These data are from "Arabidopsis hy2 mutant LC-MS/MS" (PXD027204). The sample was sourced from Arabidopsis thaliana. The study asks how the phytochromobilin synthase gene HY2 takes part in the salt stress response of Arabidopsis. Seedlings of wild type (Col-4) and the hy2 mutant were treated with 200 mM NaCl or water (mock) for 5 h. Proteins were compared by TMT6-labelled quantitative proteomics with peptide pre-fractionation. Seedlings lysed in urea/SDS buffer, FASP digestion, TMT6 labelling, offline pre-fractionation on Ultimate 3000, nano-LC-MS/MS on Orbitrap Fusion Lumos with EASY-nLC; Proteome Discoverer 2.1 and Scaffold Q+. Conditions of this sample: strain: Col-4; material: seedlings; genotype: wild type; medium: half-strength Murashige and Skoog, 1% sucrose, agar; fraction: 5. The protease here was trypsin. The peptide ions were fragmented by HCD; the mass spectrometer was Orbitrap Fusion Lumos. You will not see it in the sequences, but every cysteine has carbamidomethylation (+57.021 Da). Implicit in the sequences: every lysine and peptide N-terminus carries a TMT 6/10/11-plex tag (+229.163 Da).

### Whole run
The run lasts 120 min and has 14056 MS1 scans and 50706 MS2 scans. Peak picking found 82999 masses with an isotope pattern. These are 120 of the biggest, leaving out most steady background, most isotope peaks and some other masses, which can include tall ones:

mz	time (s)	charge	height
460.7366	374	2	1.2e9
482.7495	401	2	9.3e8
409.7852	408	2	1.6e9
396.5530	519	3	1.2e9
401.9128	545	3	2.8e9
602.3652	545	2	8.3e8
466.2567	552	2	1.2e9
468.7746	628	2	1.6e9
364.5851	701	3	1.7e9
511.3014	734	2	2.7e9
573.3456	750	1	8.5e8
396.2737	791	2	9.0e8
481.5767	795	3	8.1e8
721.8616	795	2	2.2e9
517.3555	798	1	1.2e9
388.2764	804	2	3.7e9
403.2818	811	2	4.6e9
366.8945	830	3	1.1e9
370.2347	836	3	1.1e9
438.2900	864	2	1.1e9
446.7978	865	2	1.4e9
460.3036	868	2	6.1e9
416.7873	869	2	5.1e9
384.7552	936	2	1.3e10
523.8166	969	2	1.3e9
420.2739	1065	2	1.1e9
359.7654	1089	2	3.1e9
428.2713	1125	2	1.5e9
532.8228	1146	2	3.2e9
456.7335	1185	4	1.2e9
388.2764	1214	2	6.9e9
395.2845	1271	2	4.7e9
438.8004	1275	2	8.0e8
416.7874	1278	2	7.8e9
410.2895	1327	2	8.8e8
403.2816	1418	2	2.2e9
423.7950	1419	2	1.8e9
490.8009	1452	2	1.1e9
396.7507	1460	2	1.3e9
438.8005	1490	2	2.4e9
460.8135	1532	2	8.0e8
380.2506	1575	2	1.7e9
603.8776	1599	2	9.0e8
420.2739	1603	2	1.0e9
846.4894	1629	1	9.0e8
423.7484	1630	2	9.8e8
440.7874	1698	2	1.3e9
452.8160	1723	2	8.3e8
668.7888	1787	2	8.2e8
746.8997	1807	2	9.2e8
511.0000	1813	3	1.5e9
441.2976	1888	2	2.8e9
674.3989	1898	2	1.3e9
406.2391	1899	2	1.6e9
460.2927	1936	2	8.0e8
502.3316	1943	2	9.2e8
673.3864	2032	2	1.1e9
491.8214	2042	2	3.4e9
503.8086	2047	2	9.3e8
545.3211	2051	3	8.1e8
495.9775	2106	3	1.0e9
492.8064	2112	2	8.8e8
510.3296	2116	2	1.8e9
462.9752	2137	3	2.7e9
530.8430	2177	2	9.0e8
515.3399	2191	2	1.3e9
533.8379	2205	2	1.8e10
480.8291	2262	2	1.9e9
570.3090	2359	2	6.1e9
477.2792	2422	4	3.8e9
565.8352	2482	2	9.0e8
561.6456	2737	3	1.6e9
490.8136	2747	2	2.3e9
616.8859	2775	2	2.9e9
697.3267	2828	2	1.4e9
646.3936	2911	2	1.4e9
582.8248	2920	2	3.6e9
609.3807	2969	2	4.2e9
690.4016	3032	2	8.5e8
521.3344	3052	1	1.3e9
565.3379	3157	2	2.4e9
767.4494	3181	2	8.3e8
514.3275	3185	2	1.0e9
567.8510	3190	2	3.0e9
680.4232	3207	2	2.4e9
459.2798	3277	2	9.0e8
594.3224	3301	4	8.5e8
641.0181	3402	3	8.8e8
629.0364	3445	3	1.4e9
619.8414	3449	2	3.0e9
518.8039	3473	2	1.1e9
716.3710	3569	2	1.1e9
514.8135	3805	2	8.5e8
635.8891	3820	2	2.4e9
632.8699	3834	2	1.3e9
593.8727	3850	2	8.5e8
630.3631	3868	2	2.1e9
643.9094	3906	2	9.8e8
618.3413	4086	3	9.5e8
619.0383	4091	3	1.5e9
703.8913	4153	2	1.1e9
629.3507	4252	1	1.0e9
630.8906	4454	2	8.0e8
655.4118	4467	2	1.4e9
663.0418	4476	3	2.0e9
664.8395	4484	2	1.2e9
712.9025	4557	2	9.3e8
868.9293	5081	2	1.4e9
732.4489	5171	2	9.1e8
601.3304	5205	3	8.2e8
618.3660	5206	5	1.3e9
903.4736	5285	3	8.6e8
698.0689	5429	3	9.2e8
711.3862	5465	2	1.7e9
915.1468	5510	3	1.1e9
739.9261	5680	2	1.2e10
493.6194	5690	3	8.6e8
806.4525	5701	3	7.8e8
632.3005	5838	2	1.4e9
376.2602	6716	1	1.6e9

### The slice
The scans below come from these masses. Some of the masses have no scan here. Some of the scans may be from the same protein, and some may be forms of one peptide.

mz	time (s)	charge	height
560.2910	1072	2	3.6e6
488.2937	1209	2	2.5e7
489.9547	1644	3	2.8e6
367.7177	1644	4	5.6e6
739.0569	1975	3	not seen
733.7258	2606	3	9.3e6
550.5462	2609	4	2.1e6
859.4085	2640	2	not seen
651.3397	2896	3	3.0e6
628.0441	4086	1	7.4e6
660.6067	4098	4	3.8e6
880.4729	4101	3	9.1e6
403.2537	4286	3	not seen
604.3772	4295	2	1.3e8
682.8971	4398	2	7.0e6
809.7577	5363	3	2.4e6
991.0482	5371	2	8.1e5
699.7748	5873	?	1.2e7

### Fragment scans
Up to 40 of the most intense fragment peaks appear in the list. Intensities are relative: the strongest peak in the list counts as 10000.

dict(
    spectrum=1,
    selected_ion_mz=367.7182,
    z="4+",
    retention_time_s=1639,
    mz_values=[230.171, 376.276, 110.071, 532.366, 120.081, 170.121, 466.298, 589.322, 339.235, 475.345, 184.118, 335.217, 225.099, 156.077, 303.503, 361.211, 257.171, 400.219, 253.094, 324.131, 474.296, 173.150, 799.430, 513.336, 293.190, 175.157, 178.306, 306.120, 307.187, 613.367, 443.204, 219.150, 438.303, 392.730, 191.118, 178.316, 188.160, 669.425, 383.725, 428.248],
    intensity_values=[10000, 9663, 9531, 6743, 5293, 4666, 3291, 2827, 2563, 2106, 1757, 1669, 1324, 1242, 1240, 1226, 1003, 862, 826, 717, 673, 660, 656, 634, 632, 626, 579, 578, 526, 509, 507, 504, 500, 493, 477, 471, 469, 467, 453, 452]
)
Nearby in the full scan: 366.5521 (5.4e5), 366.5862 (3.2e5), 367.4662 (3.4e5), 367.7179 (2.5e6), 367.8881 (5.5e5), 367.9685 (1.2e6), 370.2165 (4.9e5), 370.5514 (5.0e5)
Interpreted peaks: imm(H) = 110.071 | imm(F) = 120.081 | b1^2+ = 184.118 | internal N[Deamidated]H-CO = 225.099 | whole tag = 230.171 | internal N[Deamidated]H = 253.094 | b3^2+ = 307.187 | internal AN[Deamidated]H = 324.131 | y4^2+ = 335.217 | a1 = 339.235 | y1 = 376.276 | y5^2+ = 392.730 | b5^2+ = 400.219 | y6^2+ = 428.248 | a2 = 438.303 | b2 = 466.298 | y2 = 475.345 | y3 = 532.366 | b3 = 613.367 | y4 = 669.425 | b5 = 799.430
Top hit: HVFAN[Deamidated]HGVK
Posterior probability: 99%
From: Dihydrolipoyl dehydrogenase 2, mitochondrial (LPD2, Q9M5K2)

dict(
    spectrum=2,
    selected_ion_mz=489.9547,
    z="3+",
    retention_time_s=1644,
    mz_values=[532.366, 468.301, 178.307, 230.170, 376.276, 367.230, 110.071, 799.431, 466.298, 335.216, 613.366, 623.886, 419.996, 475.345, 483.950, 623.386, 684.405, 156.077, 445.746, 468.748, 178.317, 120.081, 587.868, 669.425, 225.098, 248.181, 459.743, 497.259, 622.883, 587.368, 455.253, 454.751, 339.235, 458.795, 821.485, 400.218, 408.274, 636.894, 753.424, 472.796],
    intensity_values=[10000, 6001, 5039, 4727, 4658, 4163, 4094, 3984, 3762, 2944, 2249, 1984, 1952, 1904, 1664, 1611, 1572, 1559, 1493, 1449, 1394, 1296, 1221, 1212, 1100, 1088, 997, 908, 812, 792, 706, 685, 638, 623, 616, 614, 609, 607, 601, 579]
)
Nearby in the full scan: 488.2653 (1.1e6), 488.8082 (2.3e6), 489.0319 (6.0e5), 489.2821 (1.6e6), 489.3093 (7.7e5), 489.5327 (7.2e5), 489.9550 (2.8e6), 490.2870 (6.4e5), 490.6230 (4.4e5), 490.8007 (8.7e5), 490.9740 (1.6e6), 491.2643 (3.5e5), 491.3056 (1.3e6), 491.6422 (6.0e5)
Same neutral mass as scan 1, at another charge and at about the same time. The peaks in common include that scan's b3, b5, b5^2+, y1, y2, y3, y4 and y4^2+.
Interpreted peaks: imm(H) = 110.071 | imm(F) = 120.081 | whole tag = 230.170 | y4^2+ = 335.216 | a1 = 339.235 | b1 = 367.230 | y1 = 376.276 | b5^2+ = 400.218 | b6-H2O^2+ = 459.743 | b2 = 466.298 | b6^2+ = 468.748 | y2 = 475.345 | p-H2O^3+ = 483.950 | b7^2+ = 497.259 | y3 = 532.366 | b3 = 613.366 | y4 = 669.425 | b4 = 684.405 | b5 = 799.431
Top hit: HVFAN[Deamidated]HGVK
Posterior probability: 99%
From: Dihydrolipoyl dehydrogenase 2, mitochondrial (LPD2, Q9M5K2)

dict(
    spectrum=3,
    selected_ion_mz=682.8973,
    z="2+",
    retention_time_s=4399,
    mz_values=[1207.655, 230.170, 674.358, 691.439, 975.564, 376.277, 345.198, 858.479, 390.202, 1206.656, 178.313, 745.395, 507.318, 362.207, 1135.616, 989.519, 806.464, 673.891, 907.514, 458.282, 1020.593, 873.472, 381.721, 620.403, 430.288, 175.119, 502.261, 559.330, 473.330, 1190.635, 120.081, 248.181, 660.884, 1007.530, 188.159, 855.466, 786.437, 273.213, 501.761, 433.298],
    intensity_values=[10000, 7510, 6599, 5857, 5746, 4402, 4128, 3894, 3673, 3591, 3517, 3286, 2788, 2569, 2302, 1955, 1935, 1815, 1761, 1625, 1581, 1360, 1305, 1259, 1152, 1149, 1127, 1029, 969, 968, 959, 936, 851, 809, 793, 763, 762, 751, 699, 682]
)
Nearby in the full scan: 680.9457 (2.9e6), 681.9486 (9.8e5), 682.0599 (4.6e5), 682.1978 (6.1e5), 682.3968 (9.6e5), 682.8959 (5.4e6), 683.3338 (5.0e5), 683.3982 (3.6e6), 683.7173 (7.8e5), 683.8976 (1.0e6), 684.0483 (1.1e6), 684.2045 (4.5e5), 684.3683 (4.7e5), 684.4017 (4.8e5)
Interpreted peaks: whole tag = 230.170 | b1 = 345.198 | y1 = 376.277 | a2 = 430.288 | b2 = 458.282 | y2 = 507.318 | b3 = 559.330 | y3 = 620.403 | p-H2O^2+ = 673.891 | b4 = 674.358 | y4 = 691.439 | b5 = 745.395 | y5 = 806.464 | b6 = 858.479 | y6 = 907.514 | b7 = 989.519 | y7 = 1020.593
Top hit: DLTDALMK
Posterior probability: 99%
From: Actin-1 (ACT1, P0CJ46)

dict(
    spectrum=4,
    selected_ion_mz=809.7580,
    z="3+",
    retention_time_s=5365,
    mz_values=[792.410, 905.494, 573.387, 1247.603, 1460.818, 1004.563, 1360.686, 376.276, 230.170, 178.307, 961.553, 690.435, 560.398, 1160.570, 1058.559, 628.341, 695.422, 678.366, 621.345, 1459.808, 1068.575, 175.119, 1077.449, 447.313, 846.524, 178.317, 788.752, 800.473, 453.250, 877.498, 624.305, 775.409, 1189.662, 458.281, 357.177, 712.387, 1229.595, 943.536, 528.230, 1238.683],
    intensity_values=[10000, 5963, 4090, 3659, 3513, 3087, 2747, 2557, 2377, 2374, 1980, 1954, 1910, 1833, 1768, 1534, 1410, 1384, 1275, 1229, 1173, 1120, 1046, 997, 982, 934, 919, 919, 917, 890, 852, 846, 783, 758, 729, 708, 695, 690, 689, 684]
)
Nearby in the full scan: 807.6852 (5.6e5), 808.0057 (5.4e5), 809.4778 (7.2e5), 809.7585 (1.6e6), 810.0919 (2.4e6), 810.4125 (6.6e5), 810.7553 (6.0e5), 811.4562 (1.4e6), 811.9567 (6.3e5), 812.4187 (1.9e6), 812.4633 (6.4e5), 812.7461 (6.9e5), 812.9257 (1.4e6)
Interpreted peaks: y1 = 175.119 | whole tag = 230.170 | internal GIAD = 357.177 | b2 = 458.281 | b3 = 621.345 | y6 = 628.341 | b4 = 678.366 | y7 = 775.409 | b5 = 792.410 | a6 = 877.498 | b6 = 905.494 | b7 = 1004.563
Top hit: DLYGNIVLSGGTTMFPGIADR with an M+1 precursor
Posterior probability: 90%
From: Actin-1 (ACT1, P0CJ46) (or a close relative)

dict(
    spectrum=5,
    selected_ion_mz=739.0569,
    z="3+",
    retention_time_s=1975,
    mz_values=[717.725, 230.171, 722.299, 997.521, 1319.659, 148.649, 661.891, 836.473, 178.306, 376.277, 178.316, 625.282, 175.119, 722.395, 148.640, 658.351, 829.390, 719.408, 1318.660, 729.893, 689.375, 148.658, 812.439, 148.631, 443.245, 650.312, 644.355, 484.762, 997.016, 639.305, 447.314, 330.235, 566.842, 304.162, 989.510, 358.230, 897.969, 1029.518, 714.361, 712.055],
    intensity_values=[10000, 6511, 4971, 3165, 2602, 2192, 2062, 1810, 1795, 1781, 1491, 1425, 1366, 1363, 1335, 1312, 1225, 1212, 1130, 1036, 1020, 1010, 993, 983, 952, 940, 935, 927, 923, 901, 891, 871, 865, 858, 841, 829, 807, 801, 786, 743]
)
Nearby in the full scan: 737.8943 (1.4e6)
Interpreted peaks: whole tag = 230.171 | a1 = 330.235 | b1 = 358.230 | y1 = 376.277 | y2 = 447.314 | y7^2+ = 661.891 | b5-CH4SO = 714.361 | p-CH4SO^3+ = 717.725 | y8^2+ = 719.408 | y4-NH3 = 722.395 | y10^2+ = 812.439 | b6-CH4SO = 829.390 | y5 = 836.473
Top hit: QM[Oxidation]SADDKEPYEAK
Posterior probability: 99%
From: FACT complex subunit SSRP1 (SSRP1, Q05153)

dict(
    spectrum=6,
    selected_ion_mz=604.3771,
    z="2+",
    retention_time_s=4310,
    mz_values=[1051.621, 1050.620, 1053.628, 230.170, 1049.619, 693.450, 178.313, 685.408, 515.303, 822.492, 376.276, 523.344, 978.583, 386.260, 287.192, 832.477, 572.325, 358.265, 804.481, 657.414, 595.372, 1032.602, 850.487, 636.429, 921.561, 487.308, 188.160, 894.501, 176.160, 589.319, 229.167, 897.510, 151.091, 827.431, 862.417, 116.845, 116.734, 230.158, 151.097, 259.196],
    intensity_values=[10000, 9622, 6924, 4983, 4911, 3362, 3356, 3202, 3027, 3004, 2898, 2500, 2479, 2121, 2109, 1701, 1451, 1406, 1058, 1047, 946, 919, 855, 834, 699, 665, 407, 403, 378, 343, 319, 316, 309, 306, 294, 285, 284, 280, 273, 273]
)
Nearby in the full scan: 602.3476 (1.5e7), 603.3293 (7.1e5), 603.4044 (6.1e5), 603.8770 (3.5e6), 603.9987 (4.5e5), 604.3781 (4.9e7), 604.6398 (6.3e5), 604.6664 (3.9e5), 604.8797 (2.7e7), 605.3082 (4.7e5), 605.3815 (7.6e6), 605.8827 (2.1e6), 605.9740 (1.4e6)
Interpreted peaks: whole tag = 230.170 | a1 = 259.196 | b1 = 287.192 | a2 = 358.265 | y1 = 376.276 | b2 = 386.260 | a3 = 487.308 | b3 = 515.303 | y2 = 523.344 | b4 = 572.325 | p-H2O^2+ = 595.372 | y3 = 636.429 | a5 = 657.414 | b5 = 685.408 | y4 = 693.450 | y5-H2O = 804.481 | y5 = 822.492 | b6 = 832.477 | y6 = 921.561
Top hit: GVEGLFK
Posterior probability: 99%
From: Dihydrolipoyl dehydrogenase 2, mitochondrial (LPD2, Q9M5K2)

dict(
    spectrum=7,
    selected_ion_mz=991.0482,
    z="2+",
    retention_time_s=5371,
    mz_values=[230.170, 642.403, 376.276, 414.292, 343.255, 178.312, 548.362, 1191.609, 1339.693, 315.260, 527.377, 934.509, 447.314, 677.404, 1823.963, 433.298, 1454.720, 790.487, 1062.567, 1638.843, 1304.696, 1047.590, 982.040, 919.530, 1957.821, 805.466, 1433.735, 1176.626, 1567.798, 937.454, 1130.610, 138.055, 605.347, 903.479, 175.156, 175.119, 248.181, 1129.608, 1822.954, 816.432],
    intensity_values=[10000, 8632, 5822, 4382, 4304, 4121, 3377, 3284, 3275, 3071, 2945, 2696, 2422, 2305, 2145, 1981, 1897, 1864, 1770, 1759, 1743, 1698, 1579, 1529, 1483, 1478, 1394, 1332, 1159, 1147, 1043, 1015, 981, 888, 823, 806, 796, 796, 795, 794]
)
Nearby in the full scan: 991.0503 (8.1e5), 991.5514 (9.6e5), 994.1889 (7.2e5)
Interpreted peaks: whole tag = 230.170 | a1 = 315.260 | b1 = 343.255 | y1 = 376.276 | b2 = 414.292 | y2 = 447.314 | b3 = 527.377 | y3 = 548.362 | b4 = 642.403 | y4 = 677.404 | y5 = 790.487 | b5 = 805.466 | y6 = 919.530 | b6 = 934.509 | p-H2O^2+ = 982.040 | y7 = 1047.590 | b7 = 1062.567 | y8 = 1176.626 | b8 = 1191.609 | b9 = 1304.696 | y9 = 1339.693 | b10 = 1433.735 | y10 = 1454.720 | y11 = 1567.798 | y12 = 1638.843
Top hit: IALDYEQELETAK
Posterior probability: 99%
From: Actin-1 (ACT1, P0CJ46)

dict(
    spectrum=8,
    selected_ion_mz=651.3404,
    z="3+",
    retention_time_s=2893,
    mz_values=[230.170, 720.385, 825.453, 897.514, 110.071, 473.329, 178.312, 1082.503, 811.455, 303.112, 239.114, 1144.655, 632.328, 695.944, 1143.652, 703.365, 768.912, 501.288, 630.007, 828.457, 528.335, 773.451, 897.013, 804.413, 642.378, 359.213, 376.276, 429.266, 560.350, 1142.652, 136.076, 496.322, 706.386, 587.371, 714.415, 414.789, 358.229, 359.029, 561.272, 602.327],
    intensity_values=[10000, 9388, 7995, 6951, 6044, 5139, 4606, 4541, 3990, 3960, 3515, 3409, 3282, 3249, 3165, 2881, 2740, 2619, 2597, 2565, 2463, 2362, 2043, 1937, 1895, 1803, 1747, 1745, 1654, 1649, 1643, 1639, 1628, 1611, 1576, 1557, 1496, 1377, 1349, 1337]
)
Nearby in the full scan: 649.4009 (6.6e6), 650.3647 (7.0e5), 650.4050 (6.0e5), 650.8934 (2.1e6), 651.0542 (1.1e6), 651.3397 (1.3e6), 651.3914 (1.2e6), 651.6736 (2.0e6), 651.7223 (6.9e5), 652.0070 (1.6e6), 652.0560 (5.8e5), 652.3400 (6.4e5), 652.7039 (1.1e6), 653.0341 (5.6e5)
Interpreted peaks: imm(H) = 110.071 | imm(Y) = 136.076 | whole tag = 230.170 | y2-CH4SO = 239.114 | y2 = 303.112 | b1 = 359.213 | b3 = 501.288 | p-CH4SO^3+ = 630.007 | b4 = 632.328 | b5 = 703.365 | b9^2+ = 720.385 | b10^2+ = 768.912 | b6 = 804.413 | b11^2+ = 825.453 | b8 = 1082.503
Top hit: EAAMATYDKPIHM[Oxidation]
Posterior probability: 99%
From: Dihydrolipoyl dehydrogenase 2, mitochondrial (LPD2, Q9M5K2)

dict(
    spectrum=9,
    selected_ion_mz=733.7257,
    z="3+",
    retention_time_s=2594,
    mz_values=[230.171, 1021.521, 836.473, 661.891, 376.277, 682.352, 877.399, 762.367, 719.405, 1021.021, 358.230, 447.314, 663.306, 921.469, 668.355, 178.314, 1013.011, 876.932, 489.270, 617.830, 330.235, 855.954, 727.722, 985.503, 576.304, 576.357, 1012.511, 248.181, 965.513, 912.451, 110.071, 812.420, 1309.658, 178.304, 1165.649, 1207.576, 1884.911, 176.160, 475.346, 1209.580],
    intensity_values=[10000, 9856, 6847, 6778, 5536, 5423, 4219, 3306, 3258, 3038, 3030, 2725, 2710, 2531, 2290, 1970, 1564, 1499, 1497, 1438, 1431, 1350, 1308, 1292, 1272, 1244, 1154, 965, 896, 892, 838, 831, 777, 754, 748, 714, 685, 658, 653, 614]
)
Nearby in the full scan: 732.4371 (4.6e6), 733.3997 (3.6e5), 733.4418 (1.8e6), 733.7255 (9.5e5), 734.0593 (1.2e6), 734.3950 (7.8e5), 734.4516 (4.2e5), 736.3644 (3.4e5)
Relative to scan 5, the neutral mass is about 15.99 Da lighter. Shared peaks include that scan's b1, y1, y2, y5, y7^2+ and y8^2+.
Interpreted peaks: whole tag = 230.171 | a1 = 330.235 | b1 = 358.230 | y1 = 376.277 | y2 = 447.314 | b2 = 489.270 | b3 = 576.304 | y3 = 576.357 | b7^2+ = 617.830 | y7^2+ = 661.891 | b8^2+ = 682.352 | y8^2+ = 719.405 | p-H2O^3+ = 727.722 | b5 = 762.367 | y5 = 836.473 | y11^2+ = 855.954 | b11^2+ = 876.932 | b6 = 877.399 | b12^2+ = 912.451 | y12^2+ = 921.469 | y6 = 965.513
Top hit: QMSADDKEPYEAK
Posterior probability: 99%
From: FACT complex subunit SSRP1 (SSRP1, Q05153)

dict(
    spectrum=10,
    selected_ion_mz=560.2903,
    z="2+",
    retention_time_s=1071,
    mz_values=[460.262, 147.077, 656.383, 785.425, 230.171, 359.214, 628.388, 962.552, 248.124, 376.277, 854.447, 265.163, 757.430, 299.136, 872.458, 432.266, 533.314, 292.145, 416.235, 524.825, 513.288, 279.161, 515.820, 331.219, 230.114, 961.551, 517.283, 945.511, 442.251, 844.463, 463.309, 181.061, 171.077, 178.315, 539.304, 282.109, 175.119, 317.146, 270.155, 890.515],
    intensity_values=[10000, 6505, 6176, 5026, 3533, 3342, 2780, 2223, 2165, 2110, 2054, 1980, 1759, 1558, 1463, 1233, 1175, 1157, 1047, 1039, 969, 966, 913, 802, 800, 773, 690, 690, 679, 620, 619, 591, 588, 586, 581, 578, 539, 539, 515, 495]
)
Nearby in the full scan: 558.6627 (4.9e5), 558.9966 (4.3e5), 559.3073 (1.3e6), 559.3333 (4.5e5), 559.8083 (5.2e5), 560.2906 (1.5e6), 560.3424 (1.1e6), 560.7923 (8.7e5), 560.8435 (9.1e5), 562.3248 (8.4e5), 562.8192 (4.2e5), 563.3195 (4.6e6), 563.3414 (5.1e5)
Interpreted peaks: y1 = 147.077 | y2-H2O = 230.114 | whole tag = 230.171 | y2 = 248.124 | y3-H2O = 317.146 | a1 = 331.219 | b1 = 359.214 | a2 = 432.266 | b2-H2O = 442.251 | b2 = 460.262 | b3-H2O = 539.304 | a4 = 628.388 | b4 = 656.383 | a5 = 757.430 | b5 = 785.425 | a6 = 844.463 | b6-H2O = 854.447 | b6 = 872.458
Top hit: ETPVESTQ
Posterior probability: 99%
From: hypothetical protein (At2g20820, A0A178VP30)

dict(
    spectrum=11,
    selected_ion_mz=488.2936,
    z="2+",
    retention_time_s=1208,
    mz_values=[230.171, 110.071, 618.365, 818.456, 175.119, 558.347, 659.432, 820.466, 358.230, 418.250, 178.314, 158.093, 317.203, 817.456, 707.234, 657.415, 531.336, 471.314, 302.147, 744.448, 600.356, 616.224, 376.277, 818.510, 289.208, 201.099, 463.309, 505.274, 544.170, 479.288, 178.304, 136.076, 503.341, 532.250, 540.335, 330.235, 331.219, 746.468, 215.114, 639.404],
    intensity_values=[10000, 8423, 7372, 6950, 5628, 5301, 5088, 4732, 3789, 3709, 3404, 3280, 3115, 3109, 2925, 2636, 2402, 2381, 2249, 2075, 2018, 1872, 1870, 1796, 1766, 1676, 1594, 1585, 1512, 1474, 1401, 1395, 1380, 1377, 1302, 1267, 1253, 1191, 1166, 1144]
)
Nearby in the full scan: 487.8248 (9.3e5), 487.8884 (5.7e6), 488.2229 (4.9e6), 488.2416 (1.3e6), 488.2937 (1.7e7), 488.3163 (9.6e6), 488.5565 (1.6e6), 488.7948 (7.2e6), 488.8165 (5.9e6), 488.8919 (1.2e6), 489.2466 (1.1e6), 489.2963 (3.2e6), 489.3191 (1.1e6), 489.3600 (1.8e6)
Interpreted peaks: y1-NH3 = 158.093 | y1 = 175.119 | y2-NH3 = 215.114 | whole tag = 230.171 | y3-NH3 = 302.147 | a1 = 330.235 | b1 = 358.230 | b2 = 471.314 | p-H2O^2+ = 479.288 | y5 = 505.274 | b3-H2O = 540.335 | b3 = 558.347 | y6 = 618.365 | b4-H2O = 639.404 | b4 = 657.415 | b5 = 744.448
Top hit: QLSVSGR
Posterior probability: 90%
From: FACT complex subunit SSRP1 (SSRP1, Q05153)

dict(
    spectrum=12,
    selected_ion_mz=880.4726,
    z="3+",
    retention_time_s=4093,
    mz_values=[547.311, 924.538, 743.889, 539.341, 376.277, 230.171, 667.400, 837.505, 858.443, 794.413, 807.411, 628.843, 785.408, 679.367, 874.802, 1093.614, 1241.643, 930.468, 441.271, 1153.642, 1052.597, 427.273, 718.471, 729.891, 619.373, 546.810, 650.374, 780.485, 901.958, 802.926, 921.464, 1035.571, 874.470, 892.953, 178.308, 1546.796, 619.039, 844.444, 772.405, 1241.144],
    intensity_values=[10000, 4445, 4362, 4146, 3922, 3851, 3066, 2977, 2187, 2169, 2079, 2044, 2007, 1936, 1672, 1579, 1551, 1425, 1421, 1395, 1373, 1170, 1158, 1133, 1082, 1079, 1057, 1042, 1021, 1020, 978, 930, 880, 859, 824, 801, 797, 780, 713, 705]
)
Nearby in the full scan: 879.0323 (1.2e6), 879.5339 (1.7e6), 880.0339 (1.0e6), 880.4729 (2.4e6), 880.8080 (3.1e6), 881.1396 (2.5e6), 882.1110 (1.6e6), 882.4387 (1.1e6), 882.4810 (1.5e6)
Interpreted peaks: whole tag = 230.171 | y1 = 376.277 | b3^2+ = 441.271 | y2 = 539.341 | b5^2+ = 547.311 | b6^2+ = 628.843 | y3-NH3 = 650.374 | y3 = 667.400 | b7^2+ = 679.367 | b2 = 718.471 | b8^2+ = 743.889 | y4 = 780.485 | b9-H2O^2+ = 785.408 | b9^2+ = 794.413 | y5 = 837.505 | b10^2+ = 858.443 | p-H2O^3+ = 874.470 | p-NH3^3+ = 874.802 | b11-H2O^2+ = 892.953 | b11^2+ = 901.958 | b12-H2O^2+ = 921.464 | y6 = 924.538 | b12^2+ = 930.468 | y7-NH3 = 1035.571 | y7 = 1052.597 | b5 = 1093.614 | y8 = 1153.642 | y11 = 1546.796
Top hit: MKYPDYTETQSGLQYK
Posterior probability: 99%
From: Peptidyl-prolyl cis-trans isomerase FKBP19, chloroplastic (FKBP19, Q9LYR5)

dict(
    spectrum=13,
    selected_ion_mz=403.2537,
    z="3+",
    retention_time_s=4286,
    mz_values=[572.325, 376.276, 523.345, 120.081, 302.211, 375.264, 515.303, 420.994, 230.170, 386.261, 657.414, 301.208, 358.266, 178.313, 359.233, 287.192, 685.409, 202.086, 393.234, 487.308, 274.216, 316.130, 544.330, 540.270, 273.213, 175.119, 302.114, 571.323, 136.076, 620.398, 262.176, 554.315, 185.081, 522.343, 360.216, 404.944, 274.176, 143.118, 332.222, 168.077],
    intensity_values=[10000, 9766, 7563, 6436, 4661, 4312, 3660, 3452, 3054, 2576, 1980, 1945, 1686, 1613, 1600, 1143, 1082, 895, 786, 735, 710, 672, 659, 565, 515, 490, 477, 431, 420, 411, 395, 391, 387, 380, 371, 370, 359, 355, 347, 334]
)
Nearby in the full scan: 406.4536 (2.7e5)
The same neutral mass as scan 6, at another charge and at about the same time. Shared peaks include scan 6's b1, b2, b3, b4, b5, y1 and y2.
Interpreted peaks: imm(F) = 120.081 | whole tag = 230.170 | y2^2+ = 262.176 | b1 = 287.192 | a2 = 358.266 | y1 = 376.276 | b2 = 386.261 | a3 = 487.308 | b3 = 515.303 | y2 = 523.345 | a4 = 544.330 | b4-H2O = 554.315 | b4 = 572.325 | a5 = 657.414 | b5 = 685.409
Top hit: GVEGLFK
Posterior probability: 98%
From: Dihydrolipoyl dehydrogenase 2, mitochondrial (LPD2, Q9M5K2)

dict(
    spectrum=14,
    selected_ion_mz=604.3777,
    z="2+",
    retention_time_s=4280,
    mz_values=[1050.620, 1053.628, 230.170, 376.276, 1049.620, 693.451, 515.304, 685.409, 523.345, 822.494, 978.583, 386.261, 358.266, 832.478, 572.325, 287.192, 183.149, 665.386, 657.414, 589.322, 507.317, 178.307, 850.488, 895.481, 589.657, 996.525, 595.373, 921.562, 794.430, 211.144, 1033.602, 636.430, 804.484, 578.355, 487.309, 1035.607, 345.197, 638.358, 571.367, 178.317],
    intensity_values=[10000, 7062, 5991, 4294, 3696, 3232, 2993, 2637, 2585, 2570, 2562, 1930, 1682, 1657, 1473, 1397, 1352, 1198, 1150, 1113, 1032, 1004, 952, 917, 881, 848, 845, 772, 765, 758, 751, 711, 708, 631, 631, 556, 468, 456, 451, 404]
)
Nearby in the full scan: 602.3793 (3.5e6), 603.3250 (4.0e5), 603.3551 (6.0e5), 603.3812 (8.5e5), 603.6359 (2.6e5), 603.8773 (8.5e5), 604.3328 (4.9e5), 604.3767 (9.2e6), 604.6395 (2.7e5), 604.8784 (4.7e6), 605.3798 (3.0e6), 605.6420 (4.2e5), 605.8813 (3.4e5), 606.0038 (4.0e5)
The same precursor as scan 6. Recurring here: that scan's b5, b6, y1, y2, y3, y4, y5 and y6.
Interpreted peaks: whole tag = 230.170 | b1 = 287.192 | a2 = 358.266 | y1 = 376.276 | b2 = 386.261 | a3 = 487.309 | b3 = 515.304 | y2 = 523.345 | b4 = 572.325 | p-H2O^2+ = 595.373 | y3 = 636.430 | a5 = 657.414 | b5 = 685.409 | y4 = 693.451 | y5-H2O = 804.484 | y5 = 822.494 | b6 = 832.478 | y6 = 921.562
Top hit: GVEGLFK
Posterior probability: 99%
From: Dihydrolipoyl dehydrogenase 2, mitochondrial (LPD2, Q9M5K2)

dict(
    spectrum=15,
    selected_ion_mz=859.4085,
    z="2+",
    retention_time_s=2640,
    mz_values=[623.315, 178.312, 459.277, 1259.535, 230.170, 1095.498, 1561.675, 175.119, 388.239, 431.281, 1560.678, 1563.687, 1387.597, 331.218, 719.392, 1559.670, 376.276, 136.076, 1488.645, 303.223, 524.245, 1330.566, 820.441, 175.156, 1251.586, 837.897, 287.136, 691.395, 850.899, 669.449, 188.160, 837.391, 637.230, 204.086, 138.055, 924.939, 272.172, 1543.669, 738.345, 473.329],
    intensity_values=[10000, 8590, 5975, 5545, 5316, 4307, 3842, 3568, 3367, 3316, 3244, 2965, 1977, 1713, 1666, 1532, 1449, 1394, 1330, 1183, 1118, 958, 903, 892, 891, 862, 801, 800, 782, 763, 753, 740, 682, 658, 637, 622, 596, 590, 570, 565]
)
Interpreted peaks: imm(Y) = 136.076 | y1 = 175.119 | whole tag = 230.170 | y2-NH3 = 287.136 | a1 = 303.223 | b1 = 331.218 | b2 = 388.239 | a3 = 431.281 | b3 = 459.277 | y4 = 524.245 | y5 = 623.315 | internal PYTCD = 637.230 | a5 = 691.395 | b5 = 719.392 | y6 = 738.345 | b6 = 820.441 | p-NH3^2+ = 850.899 | b8 = 1095.498 | b10 = 1251.586 | y10 = 1259.535 | y11 = 1330.566 | y12 = 1387.597
Top hit: TGAPYTCDVGYER
Posterior probability: 99%
From: Actin-related protein 3 (ARP3, Q9SAF1)

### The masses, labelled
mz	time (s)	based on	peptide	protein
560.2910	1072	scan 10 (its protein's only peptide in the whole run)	ETPVESTQ	hypothetical protein (A0A178VP30) (rests on one peptide)
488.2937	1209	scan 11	QLSVSGR	SSRP1
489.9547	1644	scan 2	HVFAN[Deamidated]HGVK	LPD2
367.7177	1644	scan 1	HVFAN[Deamidated]HGVK	LPD2
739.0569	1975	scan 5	QM[Oxidation]SADDKEPYEAK	SSRP1
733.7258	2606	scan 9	QMSADDKEPYEAK	SSRP1
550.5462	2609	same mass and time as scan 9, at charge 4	QMSADDKEPYEAK	SSRP1
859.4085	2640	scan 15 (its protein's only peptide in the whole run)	TGAPYTCDVGYER	ARP3 (rests on one peptide)
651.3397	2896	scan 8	EAAMATYDKPIHM[Oxidation]	LPD2
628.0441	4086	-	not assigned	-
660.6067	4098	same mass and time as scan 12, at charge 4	MKYPDYTETQSGLQYK	FKBP19
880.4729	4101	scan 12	MKYPDYTETQSGLQYK	FKBP19
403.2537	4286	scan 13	GVEGLFK	LPD2
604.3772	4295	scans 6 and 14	GVEGLFK	LPD2
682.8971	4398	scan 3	DLTDALMK	ACT1
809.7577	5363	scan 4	DLYGNIVLSGGTTMFPGIADR with an M+1 precursor	ACT1 (or a close relative)
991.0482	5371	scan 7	IALDYEQELETAK	ACT1
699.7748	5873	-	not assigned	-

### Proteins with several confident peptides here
- Scans 1, 2, 6, 8, 13 and 14: 3 peptides of Dihydrolipoyl dehydrogenase 2, mitochondrial (LPD2, Q9M5K2). These scans cover residues 105-113, 138-144 and 495-507 of its 507 residues.
- Scans 3, 4 and 7: 3 peptides of Actin-1 (ACT1, P0CJ46). These scans cover residues 186-193, 221-233 and 294-314 of its 377 residues. 1 of the peptides could also come from a close relative.
- Scans 5, 9 and 11: 2 peptides of FACT complex subunit SSRP1 (SSRP1, Q05153). These scans cover residues 101-107 and 602-614 of its 646 residues.